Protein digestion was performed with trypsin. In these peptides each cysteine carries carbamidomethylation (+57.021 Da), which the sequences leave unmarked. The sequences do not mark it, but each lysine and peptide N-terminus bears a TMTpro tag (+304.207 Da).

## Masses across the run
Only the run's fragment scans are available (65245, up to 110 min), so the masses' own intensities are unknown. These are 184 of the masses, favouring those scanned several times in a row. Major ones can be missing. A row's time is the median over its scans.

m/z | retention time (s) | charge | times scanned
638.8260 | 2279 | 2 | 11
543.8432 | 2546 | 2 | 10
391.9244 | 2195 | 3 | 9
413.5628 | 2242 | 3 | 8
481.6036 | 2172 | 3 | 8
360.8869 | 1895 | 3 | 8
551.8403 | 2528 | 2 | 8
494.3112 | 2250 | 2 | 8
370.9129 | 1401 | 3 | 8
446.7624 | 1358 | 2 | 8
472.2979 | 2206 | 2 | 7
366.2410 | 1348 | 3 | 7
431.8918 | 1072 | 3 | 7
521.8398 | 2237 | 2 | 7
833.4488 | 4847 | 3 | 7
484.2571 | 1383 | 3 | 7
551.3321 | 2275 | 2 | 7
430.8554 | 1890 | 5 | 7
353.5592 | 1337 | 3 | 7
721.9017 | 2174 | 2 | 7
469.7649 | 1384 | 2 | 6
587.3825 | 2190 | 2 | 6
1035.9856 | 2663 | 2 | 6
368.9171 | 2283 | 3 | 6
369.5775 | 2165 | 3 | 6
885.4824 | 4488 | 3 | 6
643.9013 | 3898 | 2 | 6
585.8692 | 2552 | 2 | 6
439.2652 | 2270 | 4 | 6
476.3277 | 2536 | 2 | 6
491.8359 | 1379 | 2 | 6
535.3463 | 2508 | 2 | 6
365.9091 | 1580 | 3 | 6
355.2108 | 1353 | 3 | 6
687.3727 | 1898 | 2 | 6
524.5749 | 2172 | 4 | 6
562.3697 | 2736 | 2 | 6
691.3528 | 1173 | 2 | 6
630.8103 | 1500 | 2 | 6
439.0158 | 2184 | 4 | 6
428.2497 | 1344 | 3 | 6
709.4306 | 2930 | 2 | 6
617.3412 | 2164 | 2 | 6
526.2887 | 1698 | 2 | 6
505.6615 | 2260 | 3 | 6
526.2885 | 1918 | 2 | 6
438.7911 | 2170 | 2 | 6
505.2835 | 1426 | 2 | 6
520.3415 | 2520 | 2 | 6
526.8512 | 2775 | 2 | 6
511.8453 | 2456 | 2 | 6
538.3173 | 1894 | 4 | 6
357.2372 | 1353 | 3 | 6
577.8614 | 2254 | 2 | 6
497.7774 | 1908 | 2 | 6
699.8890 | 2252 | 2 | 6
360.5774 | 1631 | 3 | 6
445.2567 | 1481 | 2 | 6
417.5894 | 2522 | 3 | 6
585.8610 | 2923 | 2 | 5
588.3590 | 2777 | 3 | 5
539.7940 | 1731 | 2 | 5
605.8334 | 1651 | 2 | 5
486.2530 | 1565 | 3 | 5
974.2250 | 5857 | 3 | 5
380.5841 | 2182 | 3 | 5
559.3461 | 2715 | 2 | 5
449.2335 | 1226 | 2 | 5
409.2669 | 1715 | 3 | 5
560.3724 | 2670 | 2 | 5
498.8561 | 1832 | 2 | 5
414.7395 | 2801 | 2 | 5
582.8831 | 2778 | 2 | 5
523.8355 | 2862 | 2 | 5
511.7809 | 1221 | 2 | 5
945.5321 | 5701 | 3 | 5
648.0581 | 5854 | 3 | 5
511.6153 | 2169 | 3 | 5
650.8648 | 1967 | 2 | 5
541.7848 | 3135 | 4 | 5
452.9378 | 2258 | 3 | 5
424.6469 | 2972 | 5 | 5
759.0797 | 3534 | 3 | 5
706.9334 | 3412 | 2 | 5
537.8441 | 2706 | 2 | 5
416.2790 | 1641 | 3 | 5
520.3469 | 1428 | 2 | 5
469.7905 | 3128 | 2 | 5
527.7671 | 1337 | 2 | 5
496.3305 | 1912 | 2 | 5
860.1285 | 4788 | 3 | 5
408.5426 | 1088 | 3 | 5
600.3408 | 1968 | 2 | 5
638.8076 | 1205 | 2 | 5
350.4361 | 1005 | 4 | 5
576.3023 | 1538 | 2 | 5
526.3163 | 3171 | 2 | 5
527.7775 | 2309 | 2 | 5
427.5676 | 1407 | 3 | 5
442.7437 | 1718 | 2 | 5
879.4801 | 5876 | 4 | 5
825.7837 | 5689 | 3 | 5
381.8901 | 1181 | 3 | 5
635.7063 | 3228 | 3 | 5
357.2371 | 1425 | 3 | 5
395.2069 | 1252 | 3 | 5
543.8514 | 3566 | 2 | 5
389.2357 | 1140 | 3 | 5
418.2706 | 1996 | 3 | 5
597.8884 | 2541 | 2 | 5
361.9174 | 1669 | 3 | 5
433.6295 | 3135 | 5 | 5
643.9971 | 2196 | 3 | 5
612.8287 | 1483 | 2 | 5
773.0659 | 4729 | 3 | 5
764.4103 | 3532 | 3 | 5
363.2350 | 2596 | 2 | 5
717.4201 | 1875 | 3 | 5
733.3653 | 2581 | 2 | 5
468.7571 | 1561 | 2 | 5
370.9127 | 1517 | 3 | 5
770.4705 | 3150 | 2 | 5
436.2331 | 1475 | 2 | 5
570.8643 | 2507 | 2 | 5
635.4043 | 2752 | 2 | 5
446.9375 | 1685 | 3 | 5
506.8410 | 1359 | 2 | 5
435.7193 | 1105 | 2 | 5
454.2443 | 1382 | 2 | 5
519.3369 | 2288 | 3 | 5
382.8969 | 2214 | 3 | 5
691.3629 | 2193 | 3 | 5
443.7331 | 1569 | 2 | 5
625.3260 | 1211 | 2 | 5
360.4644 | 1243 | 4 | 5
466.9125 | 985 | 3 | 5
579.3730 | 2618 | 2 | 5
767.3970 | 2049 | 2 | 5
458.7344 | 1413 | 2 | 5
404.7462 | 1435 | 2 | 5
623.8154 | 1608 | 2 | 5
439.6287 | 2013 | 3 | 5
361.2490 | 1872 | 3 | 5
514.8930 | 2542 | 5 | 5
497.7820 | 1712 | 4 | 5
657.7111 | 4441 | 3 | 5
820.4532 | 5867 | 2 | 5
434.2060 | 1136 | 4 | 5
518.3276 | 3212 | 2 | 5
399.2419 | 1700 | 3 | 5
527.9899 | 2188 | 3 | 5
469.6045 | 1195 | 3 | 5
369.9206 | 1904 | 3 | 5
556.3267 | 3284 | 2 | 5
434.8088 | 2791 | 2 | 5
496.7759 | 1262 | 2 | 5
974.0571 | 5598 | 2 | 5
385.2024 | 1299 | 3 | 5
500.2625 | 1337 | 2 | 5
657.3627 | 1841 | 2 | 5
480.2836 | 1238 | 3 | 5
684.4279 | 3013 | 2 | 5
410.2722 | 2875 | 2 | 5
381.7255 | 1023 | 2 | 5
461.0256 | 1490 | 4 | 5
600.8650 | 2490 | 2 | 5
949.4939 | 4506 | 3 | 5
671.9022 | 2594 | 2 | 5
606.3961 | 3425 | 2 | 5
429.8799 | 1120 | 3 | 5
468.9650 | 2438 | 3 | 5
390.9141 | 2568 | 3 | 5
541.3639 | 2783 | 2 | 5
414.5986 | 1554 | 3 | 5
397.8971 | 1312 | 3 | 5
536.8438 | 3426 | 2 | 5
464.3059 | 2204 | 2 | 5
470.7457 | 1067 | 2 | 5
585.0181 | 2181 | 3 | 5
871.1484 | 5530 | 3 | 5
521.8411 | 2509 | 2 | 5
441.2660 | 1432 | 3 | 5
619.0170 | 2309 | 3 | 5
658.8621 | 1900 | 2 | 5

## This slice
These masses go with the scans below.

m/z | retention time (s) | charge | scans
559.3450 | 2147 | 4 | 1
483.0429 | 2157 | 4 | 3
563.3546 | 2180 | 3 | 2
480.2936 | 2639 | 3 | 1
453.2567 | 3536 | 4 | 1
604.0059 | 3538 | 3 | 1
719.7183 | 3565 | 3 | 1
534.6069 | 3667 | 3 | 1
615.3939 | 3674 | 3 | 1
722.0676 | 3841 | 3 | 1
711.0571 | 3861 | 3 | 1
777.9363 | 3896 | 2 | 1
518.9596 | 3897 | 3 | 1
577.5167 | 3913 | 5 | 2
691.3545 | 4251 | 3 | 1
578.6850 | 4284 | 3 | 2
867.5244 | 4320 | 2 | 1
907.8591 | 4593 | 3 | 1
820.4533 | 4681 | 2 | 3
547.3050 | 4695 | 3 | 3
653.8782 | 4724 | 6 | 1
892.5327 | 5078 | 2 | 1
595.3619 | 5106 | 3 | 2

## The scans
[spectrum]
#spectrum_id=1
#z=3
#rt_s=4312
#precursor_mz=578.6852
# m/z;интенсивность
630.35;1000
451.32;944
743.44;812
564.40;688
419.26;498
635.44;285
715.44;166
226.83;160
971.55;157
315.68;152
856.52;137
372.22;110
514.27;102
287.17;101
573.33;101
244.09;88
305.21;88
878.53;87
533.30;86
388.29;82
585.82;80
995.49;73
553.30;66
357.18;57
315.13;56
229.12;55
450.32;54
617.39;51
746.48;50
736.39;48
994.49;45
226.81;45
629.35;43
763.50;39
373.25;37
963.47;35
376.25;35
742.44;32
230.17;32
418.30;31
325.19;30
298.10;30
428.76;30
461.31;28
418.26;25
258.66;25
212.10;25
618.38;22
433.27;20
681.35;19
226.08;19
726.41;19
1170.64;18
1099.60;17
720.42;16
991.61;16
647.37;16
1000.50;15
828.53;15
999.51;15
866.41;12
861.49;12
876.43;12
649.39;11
Fragment annotation:
451.32	y_1
564.40	y_2
635.44	y_3
763.50	y_4
878.53	y_5
991.61	y_6
419.26	b_1
573.33	b_3
630.35	b_4
743.44	b_5
856.52	b_6
971.55	b_7
1099.60	b_8
1170.64	b_9
861.49	y_5-17
649.39	y_10-18^2
726.41	b_5-17
715.44	a_5
828.53	a_6
212.10	internal PGG
229.12	internal LD
244.09	internal DQ
315.13	internal DQA
325.19	internal PGGL
357.18	internal LDQ
553.30	internal PGGLLD
305.21	whole tag
Sequence: NPGGLLDQAIK
Match confidence: very high

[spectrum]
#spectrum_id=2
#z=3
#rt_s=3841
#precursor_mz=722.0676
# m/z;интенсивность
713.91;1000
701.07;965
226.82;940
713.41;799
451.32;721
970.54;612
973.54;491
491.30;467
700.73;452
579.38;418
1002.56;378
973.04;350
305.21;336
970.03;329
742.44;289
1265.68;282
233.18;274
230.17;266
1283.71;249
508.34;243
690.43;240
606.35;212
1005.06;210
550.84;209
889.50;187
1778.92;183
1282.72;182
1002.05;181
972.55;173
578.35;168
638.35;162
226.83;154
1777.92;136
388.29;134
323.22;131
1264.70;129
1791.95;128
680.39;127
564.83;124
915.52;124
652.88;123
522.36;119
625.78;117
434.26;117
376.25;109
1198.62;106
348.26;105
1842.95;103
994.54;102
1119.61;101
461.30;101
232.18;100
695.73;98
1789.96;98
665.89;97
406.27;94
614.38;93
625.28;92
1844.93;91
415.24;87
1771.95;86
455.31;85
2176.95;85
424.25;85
Fragment annotation:
451.32	y_1
522.36	y_2
579.38	y_3
742.44	y_4
434.26	b_1
491.30	b_3^2
564.83	b_4^2
638.35	b_5^2
972.55	y_6-64
1119.61	y_7-64
406.27	a_1
700.73	precursor-64^3
305.21	whole tag
701.07	precursor-64^3 13C
Sequence: EKDFM[Oxidation]FYGAK
Match confidence: very high

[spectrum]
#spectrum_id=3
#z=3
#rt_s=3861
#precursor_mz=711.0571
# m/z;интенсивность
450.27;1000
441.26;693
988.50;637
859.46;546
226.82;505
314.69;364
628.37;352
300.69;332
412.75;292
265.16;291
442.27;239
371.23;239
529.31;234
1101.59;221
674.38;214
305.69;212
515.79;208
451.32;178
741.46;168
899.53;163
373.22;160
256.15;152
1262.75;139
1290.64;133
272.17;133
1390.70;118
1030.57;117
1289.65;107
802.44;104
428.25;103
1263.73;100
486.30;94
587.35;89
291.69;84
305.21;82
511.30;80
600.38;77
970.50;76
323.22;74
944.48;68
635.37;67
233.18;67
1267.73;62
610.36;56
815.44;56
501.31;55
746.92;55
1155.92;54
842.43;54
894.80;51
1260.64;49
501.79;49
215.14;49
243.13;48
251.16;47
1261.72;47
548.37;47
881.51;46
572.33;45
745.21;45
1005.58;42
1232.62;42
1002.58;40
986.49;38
Fragment annotation:
272.17	y_2
373.22	y_3
486.30	y_4
587.35	y_5
674.38	y_6
802.44	y_7
859.46	y_8
988.50	y_9
1101.59	y_10
1232.62	y_11
1289.65	y_12
1390.70	y_13
442.27	b_1
529.31	b_2
265.16	b_2^2
628.37	b_3
314.69	b_3^2
741.46	b_4
371.23	b_4^2
899.53	b_6
450.27	b_6^2
1030.57	b_7
515.79	b_7^2
572.33	b_8^2
842.43	y_8-17
970.50	y_9-18
511.30	b_2-18
256.15	b_2-18^2
610.36	b_3-18
305.69	b_3-18^2
412.75	b_5-18^2
881.51	b_6-18
441.26	b_6-18^2
501.31	a_2
600.38	a_3
215.14	internal LT
243.13	internal IE
305.21	whole tag
Sequence: HSVLTGMIEGQSTITPR
Match confidence: very high

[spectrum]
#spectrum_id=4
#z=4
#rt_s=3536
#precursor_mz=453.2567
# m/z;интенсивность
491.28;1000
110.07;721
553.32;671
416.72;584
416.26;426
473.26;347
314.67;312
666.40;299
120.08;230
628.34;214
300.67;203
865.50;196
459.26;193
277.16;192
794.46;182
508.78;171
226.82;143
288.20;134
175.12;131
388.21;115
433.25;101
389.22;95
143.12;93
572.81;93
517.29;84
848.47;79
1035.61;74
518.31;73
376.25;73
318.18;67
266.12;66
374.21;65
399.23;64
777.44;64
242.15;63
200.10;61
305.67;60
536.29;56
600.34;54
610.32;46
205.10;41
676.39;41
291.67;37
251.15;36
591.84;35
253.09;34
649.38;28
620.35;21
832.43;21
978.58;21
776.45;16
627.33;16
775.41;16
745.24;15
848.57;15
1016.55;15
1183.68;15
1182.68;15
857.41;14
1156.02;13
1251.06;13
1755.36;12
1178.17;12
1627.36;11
Fragment annotation:
175.12	y_1
288.20	y_2
416.26	y_3
553.32	y_4
277.16	y_4^2
666.40	y_5
794.46	y_6
865.50	y_7
433.25	y_7^2
978.58	y_8
1035.61	y_9
518.31	y_9^2
1182.68	y_10
591.84	y_10^2
376.25	b_1
491.28	b_2
628.34	b_3
314.67	b_3^2
775.41	b_4
388.21	b_4^2
832.43	b_5
416.72	b_5^2
473.26	b_6^2
1016.55	b_7
508.78	b_7^2
572.81	b_8^2
399.23	y_3-17
536.29	y_4-17
649.38	y_5-17
777.44	y_6-17
389.22	y_6-17^2
848.47	y_7-17
610.32	b_3-18
305.67	b_3-18^2
600.34	a_3
200.10	internal AQ
205.10	internal FG
242.15	internal QL
251.15	internal LH
253.09	internal DH
266.12	internal HQ
318.18	internal FGL
110.07	imm H
120.08	imm F
1183.68	y_10 13C
Sequence: ADHFGLAQLHQLR
Match confidence: very high

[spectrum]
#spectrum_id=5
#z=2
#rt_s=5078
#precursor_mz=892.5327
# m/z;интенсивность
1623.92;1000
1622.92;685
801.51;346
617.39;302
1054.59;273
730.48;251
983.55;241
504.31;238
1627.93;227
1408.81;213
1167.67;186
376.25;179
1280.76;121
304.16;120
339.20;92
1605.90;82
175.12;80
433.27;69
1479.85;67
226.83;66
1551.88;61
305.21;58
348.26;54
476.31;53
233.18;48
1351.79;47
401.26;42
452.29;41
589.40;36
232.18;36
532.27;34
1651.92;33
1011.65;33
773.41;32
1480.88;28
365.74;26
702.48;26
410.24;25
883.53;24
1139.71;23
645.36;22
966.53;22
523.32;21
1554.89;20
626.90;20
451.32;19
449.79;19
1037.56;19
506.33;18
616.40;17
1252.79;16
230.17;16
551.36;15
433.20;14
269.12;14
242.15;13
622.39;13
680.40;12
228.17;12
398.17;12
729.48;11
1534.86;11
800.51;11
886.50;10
Fragment annotation:
175.12	y_1
304.16	y_2
433.20	y_3
532.27	y_4
645.36	y_5
773.41	y_6
886.50	y_7
983.55	y_8
1054.59	y_9
1167.67	y_10
1280.76	y_11
1351.79	y_12
1408.81	y_13
376.25	b_1
433.27	b_2
504.31	b_3
617.39	b_4
730.48	b_5
801.51	b_6
1011.65	b_8
1139.71	b_9
1252.79	b_10
966.53	y_8-17
1037.56	y_9-17
348.26	a_1
476.31	a_3
589.40	a_4
702.48	a_5
883.53	precursor-18^2
242.15	internal IQ
339.20	internal PIQ
410.24	internal APIQ
452.29	internal PIQI
551.36	internal PIQIV
680.40	internal PIQIVE
305.21	whole tag
Sequence: AGALIAPIQIVEER
Match confidence: very high

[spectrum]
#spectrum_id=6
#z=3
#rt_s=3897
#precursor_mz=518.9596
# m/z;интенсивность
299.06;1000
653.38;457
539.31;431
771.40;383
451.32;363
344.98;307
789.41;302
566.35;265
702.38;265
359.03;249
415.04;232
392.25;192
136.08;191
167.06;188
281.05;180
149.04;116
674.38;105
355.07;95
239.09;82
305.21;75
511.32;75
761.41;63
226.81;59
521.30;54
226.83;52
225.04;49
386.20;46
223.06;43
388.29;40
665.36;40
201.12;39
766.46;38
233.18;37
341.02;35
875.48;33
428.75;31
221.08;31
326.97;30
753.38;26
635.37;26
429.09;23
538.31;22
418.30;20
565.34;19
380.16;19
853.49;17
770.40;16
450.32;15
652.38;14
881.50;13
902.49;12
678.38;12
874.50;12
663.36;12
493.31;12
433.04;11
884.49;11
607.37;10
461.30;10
Fragment annotation:
451.32	y_1
566.35	y_2
653.38	y_3
766.46	y_4
853.49	y_5
392.25	b_1
539.31	b_2
702.38	b_3
789.41	b_4
902.49	b_5
635.37	y_3-18
521.30	b_2-18
771.40	b_4-18
884.49	b_5-18
511.32	a_2
674.38	a_3
761.41	a_4
874.50	a_5
201.12	internal SL
136.08	imm Y
305.21	whole tag
Sequence: SFYSLSDK
Match confidence: very high

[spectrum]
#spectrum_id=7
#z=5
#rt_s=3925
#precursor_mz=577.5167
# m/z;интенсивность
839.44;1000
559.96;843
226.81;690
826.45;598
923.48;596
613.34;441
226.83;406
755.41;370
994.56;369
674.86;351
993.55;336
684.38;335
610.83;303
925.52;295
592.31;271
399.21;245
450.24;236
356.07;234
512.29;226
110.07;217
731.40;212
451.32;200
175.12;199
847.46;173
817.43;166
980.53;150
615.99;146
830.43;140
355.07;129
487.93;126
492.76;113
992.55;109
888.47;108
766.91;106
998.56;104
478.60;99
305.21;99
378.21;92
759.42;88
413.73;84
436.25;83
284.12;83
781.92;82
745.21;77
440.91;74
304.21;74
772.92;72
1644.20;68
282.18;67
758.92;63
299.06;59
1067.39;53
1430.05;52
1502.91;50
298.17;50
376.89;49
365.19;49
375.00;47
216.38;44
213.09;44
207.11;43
Fragment annotation:
175.12	y_1
399.21	y_3
512.29	y_4
613.34	y_5
684.38	y_6
755.41	y_7
378.21	y_7^2
826.45	y_8
413.73	y_8^2
925.52	y_9
847.46	b_4
492.76	b_5^2
610.83	b_7^2
674.86	b_8^2
450.24	b_8^3
731.40	b_9^2
487.93	b_9^3
781.92	b_10^2
839.44	b_11^2
559.96	b_11^3
592.31	b_12^3
923.48	b_13^2
615.99	b_13^3
298.17	y_5-18^2
759.42	y_15-18^2
772.92	b_10-18^2
830.43	b_11-18^2
213.09	internal DP
282.18	internal PAI
284.12	internal DPA
365.19	internal HVQ
110.07	imm H
305.21	whole tag
Sequence: YELHHHVQITDPAIVAAATLSHR
Match confidence: very high

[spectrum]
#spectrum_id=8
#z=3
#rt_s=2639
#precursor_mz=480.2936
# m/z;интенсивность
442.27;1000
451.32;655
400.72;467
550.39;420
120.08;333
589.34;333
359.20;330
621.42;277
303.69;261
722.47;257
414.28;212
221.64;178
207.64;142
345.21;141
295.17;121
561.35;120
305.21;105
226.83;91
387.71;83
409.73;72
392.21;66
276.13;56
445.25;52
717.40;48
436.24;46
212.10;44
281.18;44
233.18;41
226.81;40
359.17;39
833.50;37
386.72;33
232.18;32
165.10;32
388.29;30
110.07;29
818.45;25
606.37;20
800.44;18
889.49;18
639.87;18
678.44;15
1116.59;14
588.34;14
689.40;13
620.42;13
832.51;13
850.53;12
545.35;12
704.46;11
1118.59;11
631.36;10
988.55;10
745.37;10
Fragment annotation:
451.32	y_1
550.39	y_2
621.42	y_3
722.47	y_4
850.53	y_5
442.27	b_1
221.64	b_1^2
589.34	b_2
295.17	b_2^2
717.40	b_3
359.20	b_3^2
818.45	b_4
409.73	b_4^2
889.49	b_5
445.25	b_5^2
988.55	b_6
704.46	y_4-18
832.51	y_5-18
833.50	y_5-17
800.44	b_4-18
400.72	b_4-18^2
436.24	b_5-18^2
414.28	a_1
561.35	a_2
689.40	a_3
276.13	internal FQ
110.07	imm H
120.08	imm F
305.21	whole tag
Sequence: HFQTAVK
Match confidence: very high

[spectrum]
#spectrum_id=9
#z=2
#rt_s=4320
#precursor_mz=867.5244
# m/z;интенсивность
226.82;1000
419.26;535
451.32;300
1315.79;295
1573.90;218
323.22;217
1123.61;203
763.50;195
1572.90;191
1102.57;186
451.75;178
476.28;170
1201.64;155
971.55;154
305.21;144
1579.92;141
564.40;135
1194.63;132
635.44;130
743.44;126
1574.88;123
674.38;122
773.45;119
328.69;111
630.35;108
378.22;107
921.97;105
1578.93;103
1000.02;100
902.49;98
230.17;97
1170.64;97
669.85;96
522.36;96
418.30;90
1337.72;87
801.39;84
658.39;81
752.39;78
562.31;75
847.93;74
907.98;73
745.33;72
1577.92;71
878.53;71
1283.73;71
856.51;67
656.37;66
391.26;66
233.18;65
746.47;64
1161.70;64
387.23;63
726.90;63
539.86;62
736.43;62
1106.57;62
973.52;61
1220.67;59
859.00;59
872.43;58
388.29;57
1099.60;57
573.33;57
The same neutral mass as scan 1, in a different charge state and at about the same time. Recurring here: scan 1's b_7, b_8, b_9, y_1, y_2, y_3, y_4 and y_5.
Fragment annotation:
451.32	y_1
564.40	y_2
635.44	y_3
763.50	y_4
878.53	y_5
1161.70	y_8
1315.79	y_10
658.39	y_10^2
419.26	b_1
573.33	b_3
630.35	b_4
743.44	b_5
856.51	b_6
971.55	b_7
1099.60	b_8
1170.64	b_9
1283.73	b_10
746.47	y_4-17
391.26	a_1
859.00	precursor-17^2
305.21	whole tag
Sequence: NPGGLLDQAIK
Match confidence: very high

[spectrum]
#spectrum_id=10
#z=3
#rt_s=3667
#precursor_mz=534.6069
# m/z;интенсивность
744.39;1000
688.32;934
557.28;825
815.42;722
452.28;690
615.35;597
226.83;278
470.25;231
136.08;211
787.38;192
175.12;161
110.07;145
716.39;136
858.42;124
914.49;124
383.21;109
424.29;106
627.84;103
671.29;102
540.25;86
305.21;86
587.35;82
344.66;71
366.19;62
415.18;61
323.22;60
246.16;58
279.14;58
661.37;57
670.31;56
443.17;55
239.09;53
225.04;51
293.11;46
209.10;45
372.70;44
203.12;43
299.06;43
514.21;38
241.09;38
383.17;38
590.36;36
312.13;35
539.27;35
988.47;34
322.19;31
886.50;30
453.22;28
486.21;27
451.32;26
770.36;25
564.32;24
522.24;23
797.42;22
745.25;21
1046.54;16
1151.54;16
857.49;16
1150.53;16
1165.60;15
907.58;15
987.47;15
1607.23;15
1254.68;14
Fragment annotation:
175.12	y_1
246.16	y_2
383.21	y_3
470.25	y_4
557.28	y_5
279.14	y_5^2
688.32	y_6
344.66	y_6^2
858.42	y_8
987.47	y_9
1150.53	y_10
452.28	b_1
615.35	b_2
744.39	b_3
815.42	b_4
914.49	b_5
366.19	y_3-17
453.22	y_4-17
539.27	y_5-18
540.25	y_5-17
670.31	y_6-18
671.29	y_6-17
770.36	y_7-17
797.42	b_4-18
424.29	a_1
587.35	a_2
716.39	a_3
886.50	a_5
209.10	internal HA
293.11	internal YE
312.13	internal SSH
383.17	internal SSHA
443.17	internal MSSH
110.07	imm H
136.08	imm Y
305.21	whole tag
Sequence: FYEAVMSSHAR
Match confidence: very high

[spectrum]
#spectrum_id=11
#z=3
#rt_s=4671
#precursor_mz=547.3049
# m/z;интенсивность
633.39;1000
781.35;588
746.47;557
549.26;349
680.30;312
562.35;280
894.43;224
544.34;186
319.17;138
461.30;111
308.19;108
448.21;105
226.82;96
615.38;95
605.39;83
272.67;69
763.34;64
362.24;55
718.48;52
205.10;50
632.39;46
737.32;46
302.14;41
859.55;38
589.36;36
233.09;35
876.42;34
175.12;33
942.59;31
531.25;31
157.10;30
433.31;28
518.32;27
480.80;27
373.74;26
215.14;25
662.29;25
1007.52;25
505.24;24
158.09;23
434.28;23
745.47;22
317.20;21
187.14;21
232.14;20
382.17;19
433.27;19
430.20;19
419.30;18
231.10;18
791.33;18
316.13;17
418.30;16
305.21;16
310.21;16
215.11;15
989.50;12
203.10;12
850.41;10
Fragment annotation:
175.12	y_1
232.14	y_2
319.17	y_3
448.21	y_4
549.26	y_5
680.30	y_6
781.35	y_7
894.43	y_8
1007.52	y_9
362.24	b_1
461.30	b_2
562.35	b_3
633.39	b_4
746.47	b_5
859.55	b_6
158.09	y_1-17
215.11	y_2-17
302.14	y_3-17
430.20	y_4-18
531.25	y_5-18
662.29	y_6-18
763.34	y_7-18
382.17	y_7-18^2
876.42	y_8-18
989.50	y_9-18
544.34	b_3-18
615.38	b_4-18
942.59	b_7-18
433.31	a_2
605.39	a_4
718.48	a_5
187.14	internal IT-28
203.10	internal TE-28
205.10	internal TM-28
215.14	internal IT
231.10	internal TE
233.09	internal TM
305.21	whole tag
Sequence: GVTAIITMTESGR
Match confidence: very high

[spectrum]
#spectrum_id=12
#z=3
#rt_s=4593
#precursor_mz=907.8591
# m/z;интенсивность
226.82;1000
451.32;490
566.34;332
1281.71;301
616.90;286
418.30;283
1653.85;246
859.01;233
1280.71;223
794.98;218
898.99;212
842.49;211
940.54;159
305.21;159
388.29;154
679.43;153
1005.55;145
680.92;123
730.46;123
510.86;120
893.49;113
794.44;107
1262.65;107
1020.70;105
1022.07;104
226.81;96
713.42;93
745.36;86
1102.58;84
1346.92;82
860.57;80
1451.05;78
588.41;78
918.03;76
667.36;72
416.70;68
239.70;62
Fragment annotation:
451.32	y_1
566.34	y_2
679.43	y_3
842.49	y_4
1005.55	y_5
1262.65	y_7
418.30	b_1
588.41	b_3
1020.70	b_4
510.86	b_4^2
616.90	b_6^2
680.92	b_7^2
730.46	b_8^2
794.98	b_9^2
859.01	b_10^2
940.54	b_11^2
1022.07	b_12^2
305.21	whole tag
Sequence: LGIKPDQVEQYYIDK
Match confidence: very high

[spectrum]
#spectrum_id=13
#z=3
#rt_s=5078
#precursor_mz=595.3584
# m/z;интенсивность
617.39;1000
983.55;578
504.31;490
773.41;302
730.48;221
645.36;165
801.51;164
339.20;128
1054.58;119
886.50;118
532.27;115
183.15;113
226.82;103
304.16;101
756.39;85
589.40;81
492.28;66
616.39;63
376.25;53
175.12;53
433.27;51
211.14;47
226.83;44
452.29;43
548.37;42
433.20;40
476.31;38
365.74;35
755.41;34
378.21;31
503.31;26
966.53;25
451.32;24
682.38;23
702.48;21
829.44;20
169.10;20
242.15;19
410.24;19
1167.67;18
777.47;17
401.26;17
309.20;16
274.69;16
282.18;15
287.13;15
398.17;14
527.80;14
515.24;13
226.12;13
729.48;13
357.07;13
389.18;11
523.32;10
Same neutral mass as scan 5, in a different charge state and at about the same time. The peaks in common include scan 5's y_3, y_4, y_5, y_6, y_7, y_8, y_9 and y_10.
Fragment annotation:
175.12	y_1
304.16	y_2
433.20	y_3
532.27	y_4
645.36	y_5
773.41	y_6
886.50	y_7
983.55	y_8
492.28	y_8^2
1054.58	y_9
527.80	y_9^2
1167.67	y_10
376.25	b_1
433.27	b_2
504.31	b_3
617.39	b_4
730.48	b_5
801.51	b_6
287.13	y_2-17
515.24	y_4-17
755.41	y_6-18
756.39	y_6-17
378.21	y_6-18^2
966.53	y_8-17
476.31	a_3
589.40	a_4
702.48	a_5
169.10	internal AP
183.15	internal PI-28
211.14	internal PI
242.15	internal IQ
282.18	internal IAP
339.20	internal PIQ
410.24	internal APIQ
452.29	internal PIQI
Sequence: AGALIAPIQIVEER
Match confidence: very high

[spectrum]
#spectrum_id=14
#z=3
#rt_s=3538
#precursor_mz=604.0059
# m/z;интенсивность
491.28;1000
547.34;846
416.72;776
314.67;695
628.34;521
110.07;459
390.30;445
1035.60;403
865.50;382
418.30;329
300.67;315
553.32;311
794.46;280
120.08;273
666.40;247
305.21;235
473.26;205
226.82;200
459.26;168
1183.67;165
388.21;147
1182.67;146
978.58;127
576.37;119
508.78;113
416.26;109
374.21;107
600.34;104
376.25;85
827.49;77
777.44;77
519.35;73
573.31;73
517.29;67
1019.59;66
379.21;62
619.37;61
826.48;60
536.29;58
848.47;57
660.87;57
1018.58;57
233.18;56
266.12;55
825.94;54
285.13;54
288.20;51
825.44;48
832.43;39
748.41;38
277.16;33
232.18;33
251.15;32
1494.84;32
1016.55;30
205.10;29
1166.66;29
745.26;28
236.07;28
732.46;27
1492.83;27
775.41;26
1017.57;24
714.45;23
The same neutral mass as scan 4, at another charge and at about the same time. The peaks in common include scan 4's y_4, y_4^2, y_5, y_6, y_7, y_8, y_9 and y_10.
Fragment annotation:
288.20	y_2
416.26	y_3
553.32	y_4
277.16	y_4^2
666.40	y_5
794.46	y_6
865.50	y_7
978.58	y_8
1035.60	y_9
1182.67	y_10
376.25	b_1
491.28	b_2
628.34	b_3
314.67	b_3^2
775.41	b_4
388.21	b_4^2
832.43	b_5
416.72	b_5^2
473.26	b_6^2
1016.55	b_7
508.78	b_7^2
536.29	y_4-17
777.44	y_6-17
848.47	y_7-17
1018.58	y_9-17
600.34	a_3
205.10	internal FG
251.15	internal LH
266.12	internal HQ
285.13	internal HF
379.21	internal QLH
110.07	imm H
120.08	imm F
305.21	whole tag
1019.59	y_9-17 13C
1183.67	y_10 13C
Sequence: ADHFGLAQLHQLR
Match confidence: very high

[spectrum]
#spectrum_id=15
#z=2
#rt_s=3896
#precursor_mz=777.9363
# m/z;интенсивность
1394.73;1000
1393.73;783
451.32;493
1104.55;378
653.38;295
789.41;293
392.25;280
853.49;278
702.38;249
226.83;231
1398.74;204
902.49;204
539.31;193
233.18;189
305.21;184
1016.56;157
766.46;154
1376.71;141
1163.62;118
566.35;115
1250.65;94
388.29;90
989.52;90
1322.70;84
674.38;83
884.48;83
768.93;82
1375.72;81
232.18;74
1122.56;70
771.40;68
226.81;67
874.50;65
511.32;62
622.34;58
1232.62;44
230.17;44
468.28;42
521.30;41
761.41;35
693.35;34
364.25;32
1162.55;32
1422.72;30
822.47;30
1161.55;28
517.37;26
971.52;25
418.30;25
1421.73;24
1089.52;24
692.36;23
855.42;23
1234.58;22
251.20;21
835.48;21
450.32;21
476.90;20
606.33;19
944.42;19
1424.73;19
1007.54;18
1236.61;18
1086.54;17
The same neutral mass as scan 6, in a different charge state and at about the same time. Recurring here: scan 6's b_3, b_4, b_5, y_1, y_2, y_3, y_4 and y_5.
Fragment annotation:
451.32	y_1
566.35	y_2
653.38	y_3
766.46	y_4
853.49	y_5
1016.56	y_6
1163.62	y_7
392.25	b_1
539.31	b_2
702.38	b_3
789.41	b_4
902.49	b_5
989.52	b_6
1104.55	b_7
835.48	y_5-18
521.30	b_2-18
771.40	b_4-18
884.48	b_5-18
971.52	b_6-18
1086.54	b_7-18
364.25	a_1
511.32	a_2
674.38	a_3
761.41	a_4
874.50	a_5
768.93	precursor-18^2
305.21	whole tag
Sequence: SFYSLSDK
Match confidence: very high

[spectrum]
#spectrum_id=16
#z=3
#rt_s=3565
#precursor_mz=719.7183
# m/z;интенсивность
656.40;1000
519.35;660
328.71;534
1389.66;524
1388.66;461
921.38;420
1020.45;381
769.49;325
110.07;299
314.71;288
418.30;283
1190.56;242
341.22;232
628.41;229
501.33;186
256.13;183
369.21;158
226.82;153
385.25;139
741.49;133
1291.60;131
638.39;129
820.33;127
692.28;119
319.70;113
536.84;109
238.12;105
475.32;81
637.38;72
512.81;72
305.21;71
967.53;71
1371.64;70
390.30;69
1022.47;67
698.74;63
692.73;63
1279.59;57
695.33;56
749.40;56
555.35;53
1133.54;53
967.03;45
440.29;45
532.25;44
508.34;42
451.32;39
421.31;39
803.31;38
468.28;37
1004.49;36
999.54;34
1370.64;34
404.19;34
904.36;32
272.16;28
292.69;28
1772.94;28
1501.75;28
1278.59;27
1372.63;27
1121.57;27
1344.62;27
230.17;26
Fragment annotation:
404.19	y_3
532.25	y_4
692.28	y_5
820.33	y_6
921.38	y_7
1020.45	y_8
1133.54	y_9
1190.56	y_10
1291.60	y_11
1388.66	y_12
1501.75	y_13
418.30	b_1
519.35	b_2
656.40	b_3
328.71	b_3^2
769.49	b_4
385.25	b_4^2
512.81	b_7^2
803.31	y_6-17
904.36	y_7-17
1370.64	y_12-18
501.33	b_2-18
638.39	b_3-18
319.70	b_3-18^2
390.30	a_1
628.41	a_3
741.49	a_4
238.12	internal PTG-18
256.13	internal PTG
272.16	internal TGI
369.21	internal IPTG
468.28	internal PTGIV
110.07	imm H
305.21	whole tag
1389.66	y_12 13C
Sequence: ITHIPTGIVTQCQNDR
Match confidence: very high

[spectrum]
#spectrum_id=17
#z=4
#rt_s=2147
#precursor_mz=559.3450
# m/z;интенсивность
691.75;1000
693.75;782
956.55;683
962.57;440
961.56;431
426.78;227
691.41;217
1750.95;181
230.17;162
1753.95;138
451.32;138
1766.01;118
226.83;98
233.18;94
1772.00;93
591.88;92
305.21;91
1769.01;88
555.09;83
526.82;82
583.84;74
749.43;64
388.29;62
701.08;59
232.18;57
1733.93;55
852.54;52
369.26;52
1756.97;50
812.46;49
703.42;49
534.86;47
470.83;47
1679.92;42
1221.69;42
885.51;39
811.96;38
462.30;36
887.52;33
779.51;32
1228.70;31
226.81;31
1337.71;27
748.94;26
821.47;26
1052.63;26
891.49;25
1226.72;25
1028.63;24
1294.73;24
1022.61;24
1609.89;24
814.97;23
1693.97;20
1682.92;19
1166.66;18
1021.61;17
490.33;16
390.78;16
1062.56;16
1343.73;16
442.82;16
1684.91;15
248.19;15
Fragment annotation:
451.32	y_1
470.83	y_3^2
534.86	y_4^2
591.88	y_5^2
749.43	y_8^2
369.26	b_1^2
852.54	b_2
426.78	b_2^2
462.30	b_3^2
1052.63	b_4
526.82	b_4^2
1166.66	b_5
583.84	b_5^2
1294.73	b_6
555.09	precursor-17^4
305.21	whole tag
Sequence: KDAENQGKK
Match confidence: very high

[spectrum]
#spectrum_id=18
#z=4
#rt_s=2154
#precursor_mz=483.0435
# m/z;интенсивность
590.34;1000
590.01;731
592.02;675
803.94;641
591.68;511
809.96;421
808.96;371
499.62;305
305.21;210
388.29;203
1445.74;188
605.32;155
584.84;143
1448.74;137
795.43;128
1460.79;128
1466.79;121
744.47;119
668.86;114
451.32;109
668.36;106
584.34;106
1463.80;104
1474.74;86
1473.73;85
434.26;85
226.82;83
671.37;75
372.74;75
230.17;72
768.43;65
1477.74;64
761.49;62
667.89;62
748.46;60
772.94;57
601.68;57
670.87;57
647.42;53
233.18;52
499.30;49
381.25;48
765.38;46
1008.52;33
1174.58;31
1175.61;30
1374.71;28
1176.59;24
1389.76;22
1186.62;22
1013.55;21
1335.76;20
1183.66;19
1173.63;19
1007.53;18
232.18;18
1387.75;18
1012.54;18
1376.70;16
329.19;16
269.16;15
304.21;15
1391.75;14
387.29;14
Fragment annotation:
451.32	y_1
304.21	y_2^2
761.49	y_4
381.25	y_4^2
748.46	y_9^2
499.30	y_9^3
434.26	b_1
605.32	b_4
584.84	b_6^2
647.42	y_3-17
744.47	y_4-17
372.74	y_4-17^2
305.21	whole tag
Sequence: EGGGMKPGRK
Match confidence: high

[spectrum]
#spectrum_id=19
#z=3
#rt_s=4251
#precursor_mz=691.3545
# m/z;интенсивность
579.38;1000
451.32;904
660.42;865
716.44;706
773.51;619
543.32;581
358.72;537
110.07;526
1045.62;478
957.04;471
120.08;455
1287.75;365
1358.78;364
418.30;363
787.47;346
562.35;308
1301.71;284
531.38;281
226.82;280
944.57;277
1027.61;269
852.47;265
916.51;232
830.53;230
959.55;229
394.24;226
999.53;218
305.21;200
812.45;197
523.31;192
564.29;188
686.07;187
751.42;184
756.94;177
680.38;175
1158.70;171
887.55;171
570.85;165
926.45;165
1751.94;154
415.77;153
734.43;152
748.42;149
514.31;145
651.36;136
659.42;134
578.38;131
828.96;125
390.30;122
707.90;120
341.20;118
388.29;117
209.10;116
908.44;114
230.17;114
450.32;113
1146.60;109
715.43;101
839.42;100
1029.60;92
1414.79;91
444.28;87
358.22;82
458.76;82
Fragment annotation:
543.32	y_5
680.38	y_6
751.42	y_7
852.47	y_8
999.53	y_9
1146.60	y_10
564.29	b_3
839.42	b_5
926.45	b_6
908.44	b_6-18
110.07	imm H
120.08	imm F
305.21	whole tag
Sequence: DSGQFSFFTAHPGITR
Match confidence: very high
Likely also present: LLEIGGGTLEAHQK/3 at m/z 692.08, with y_1 451.32, b_2 531.38, y_2 579.38, b_3 660.42, y_3 716.44, b_4 773.51, y_4 787.47, b_5 830.53, b_6 887.55, y_5 916.51, b_7 944.57, y_6 1029.60, b_8 1045.62, b_9 1158.70, b_10 1287.75, y_10 1301.71, b_11 1358.78, y_11 1414.79

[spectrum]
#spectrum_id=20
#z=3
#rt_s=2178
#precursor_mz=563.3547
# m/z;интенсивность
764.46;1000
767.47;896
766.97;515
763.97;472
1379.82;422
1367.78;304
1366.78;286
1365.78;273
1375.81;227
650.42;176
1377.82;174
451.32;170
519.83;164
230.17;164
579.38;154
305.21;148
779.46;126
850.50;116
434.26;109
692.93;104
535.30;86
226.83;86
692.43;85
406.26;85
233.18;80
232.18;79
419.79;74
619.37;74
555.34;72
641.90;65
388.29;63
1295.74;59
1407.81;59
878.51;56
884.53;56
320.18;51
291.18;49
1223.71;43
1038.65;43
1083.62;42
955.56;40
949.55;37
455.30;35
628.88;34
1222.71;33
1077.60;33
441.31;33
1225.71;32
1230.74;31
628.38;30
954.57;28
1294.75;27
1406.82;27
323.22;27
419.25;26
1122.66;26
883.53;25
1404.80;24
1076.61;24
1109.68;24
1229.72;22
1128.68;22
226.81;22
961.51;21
Fragment annotation:
451.32	y_1
579.38	y_3
650.42	y_4
779.46	y_5
850.50	y_6
641.90	y_7^2
406.26	b_1
419.79	b_2^2
455.30	b_3^2
1038.65	b_4
519.83	b_4^2
1109.68	b_5
555.34	b_5^2
619.37	b_7^2
305.21	whole tag
Sequence: TKAEAGAK
Match confidence: very high

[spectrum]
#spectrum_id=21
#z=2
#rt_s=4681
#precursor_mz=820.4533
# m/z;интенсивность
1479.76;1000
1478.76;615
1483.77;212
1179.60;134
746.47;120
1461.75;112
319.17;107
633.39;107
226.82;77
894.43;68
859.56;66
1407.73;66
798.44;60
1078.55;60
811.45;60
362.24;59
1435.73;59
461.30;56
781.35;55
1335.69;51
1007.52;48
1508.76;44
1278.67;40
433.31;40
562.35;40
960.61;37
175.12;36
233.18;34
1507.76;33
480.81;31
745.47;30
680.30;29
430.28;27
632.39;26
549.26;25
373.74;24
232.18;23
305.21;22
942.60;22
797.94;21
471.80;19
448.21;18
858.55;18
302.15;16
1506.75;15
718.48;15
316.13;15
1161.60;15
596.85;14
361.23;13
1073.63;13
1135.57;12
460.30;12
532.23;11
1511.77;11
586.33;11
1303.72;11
Same neutral mass as scan 11, in a different charge state and at about the same time. Recurring here: that scan's y_1, y_3, y_4, y_5, y_6, y_7, y_8 and y_9.
Fragment annotation:
175.12	y_1
319.17	y_3
448.21	y_4
549.26	y_5
680.30	y_6
781.35	y_7
894.43	y_8
1007.52	y_9
1078.55	y_10
1179.60	y_11
1278.67	y_12
362.24	b_1
461.30	b_2
562.35	b_3
633.39	b_4
746.47	b_5
859.56	b_6
960.61	b_7
302.15	y_3-17
532.23	y_5-17
1161.60	y_11-18
942.60	b_7-18
1073.63	b_8-18
1303.72	b_10-18
433.31	a_2
718.48	a_5
811.45	precursor-18^2
305.21	whole tag
Sequence: GVTAIITMTESGR
Match confidence: very high

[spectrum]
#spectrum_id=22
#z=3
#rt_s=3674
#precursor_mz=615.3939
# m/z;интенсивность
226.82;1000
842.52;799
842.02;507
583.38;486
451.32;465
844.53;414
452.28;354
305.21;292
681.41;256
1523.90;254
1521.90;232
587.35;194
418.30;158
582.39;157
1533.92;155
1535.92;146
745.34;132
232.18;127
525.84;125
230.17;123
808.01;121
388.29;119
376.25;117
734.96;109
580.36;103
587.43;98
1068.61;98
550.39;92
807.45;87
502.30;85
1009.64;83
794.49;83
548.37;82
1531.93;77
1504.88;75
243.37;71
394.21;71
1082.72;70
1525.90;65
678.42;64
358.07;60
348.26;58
Fragment annotation:
451.32	y_1
580.36	y_2
681.41	y_3
794.49	y_4
678.42	y_6^2
734.96	y_7^2
376.25	b_1
525.84	b_4^2
582.39	b_5^2
348.26	a_1
305.21	whole tag
Sequence: ALKEITEK
Match confidence: very high

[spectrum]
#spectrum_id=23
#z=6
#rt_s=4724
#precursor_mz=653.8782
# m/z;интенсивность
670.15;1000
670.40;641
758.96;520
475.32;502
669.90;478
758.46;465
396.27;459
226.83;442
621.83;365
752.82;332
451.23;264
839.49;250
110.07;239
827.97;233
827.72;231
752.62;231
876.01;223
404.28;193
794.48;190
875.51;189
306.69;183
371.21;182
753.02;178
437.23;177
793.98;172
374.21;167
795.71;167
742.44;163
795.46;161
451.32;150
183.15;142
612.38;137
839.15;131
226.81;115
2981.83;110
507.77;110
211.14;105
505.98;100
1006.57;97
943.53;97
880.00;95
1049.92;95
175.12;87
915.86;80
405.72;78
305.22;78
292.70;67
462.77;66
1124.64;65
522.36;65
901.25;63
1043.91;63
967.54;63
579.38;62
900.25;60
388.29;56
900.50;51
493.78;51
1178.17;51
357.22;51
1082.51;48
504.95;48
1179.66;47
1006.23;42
Fragment annotation:
175.12	y_1
226.83	y_3^3
396.27	y_4^2
404.28	b_1
475.32	b_2
612.38	b_3
306.69	b_3^2
371.21	b_4^2
451.23	b_5^2
507.77	b_6^2
621.83	b_8^2
110.07	imm H
305.22	whole tag
Sequence: VAHECILDIRPLKEETGISELDIAKR
Match confidence: high

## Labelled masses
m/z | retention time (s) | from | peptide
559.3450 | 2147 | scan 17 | KDAENQGKK
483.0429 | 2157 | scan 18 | EGGGMKPGRK
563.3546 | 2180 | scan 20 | TKAEAGAK
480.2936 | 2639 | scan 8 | HFQTAVK
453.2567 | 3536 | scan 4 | ADHFGLAQLHQLR
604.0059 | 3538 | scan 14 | ADHFGLAQLHQLR
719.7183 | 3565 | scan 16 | ITHIPTGIVTQCQNDR
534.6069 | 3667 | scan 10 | FYEAVMSSHAR
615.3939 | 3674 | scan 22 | ALKEITEK
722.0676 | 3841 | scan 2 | EKDFM[Oxidation]FYGAK
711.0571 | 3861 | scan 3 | HSVLTGMIEGQSTITPR
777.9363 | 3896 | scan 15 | SFYSLSDK
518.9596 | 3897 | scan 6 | SFYSLSDK
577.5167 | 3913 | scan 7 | YELHHHVQITDPAIVAAATLSHR
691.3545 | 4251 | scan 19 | DSGQFSFFTAHPGITR
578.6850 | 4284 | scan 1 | NPGGLLDQAIK
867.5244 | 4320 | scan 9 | NPGGLLDQAIK
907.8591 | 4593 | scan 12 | LGIKPDQVEQYYIDK
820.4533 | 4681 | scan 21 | GVTAIITMTESGR
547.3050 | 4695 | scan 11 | GVTAIITMTESGR
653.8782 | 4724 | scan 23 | VAHECILDIRPLKEETGISELDIAKR
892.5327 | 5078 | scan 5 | AGALIAPIQIVEER
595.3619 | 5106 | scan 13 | AGALIAPIQIVEER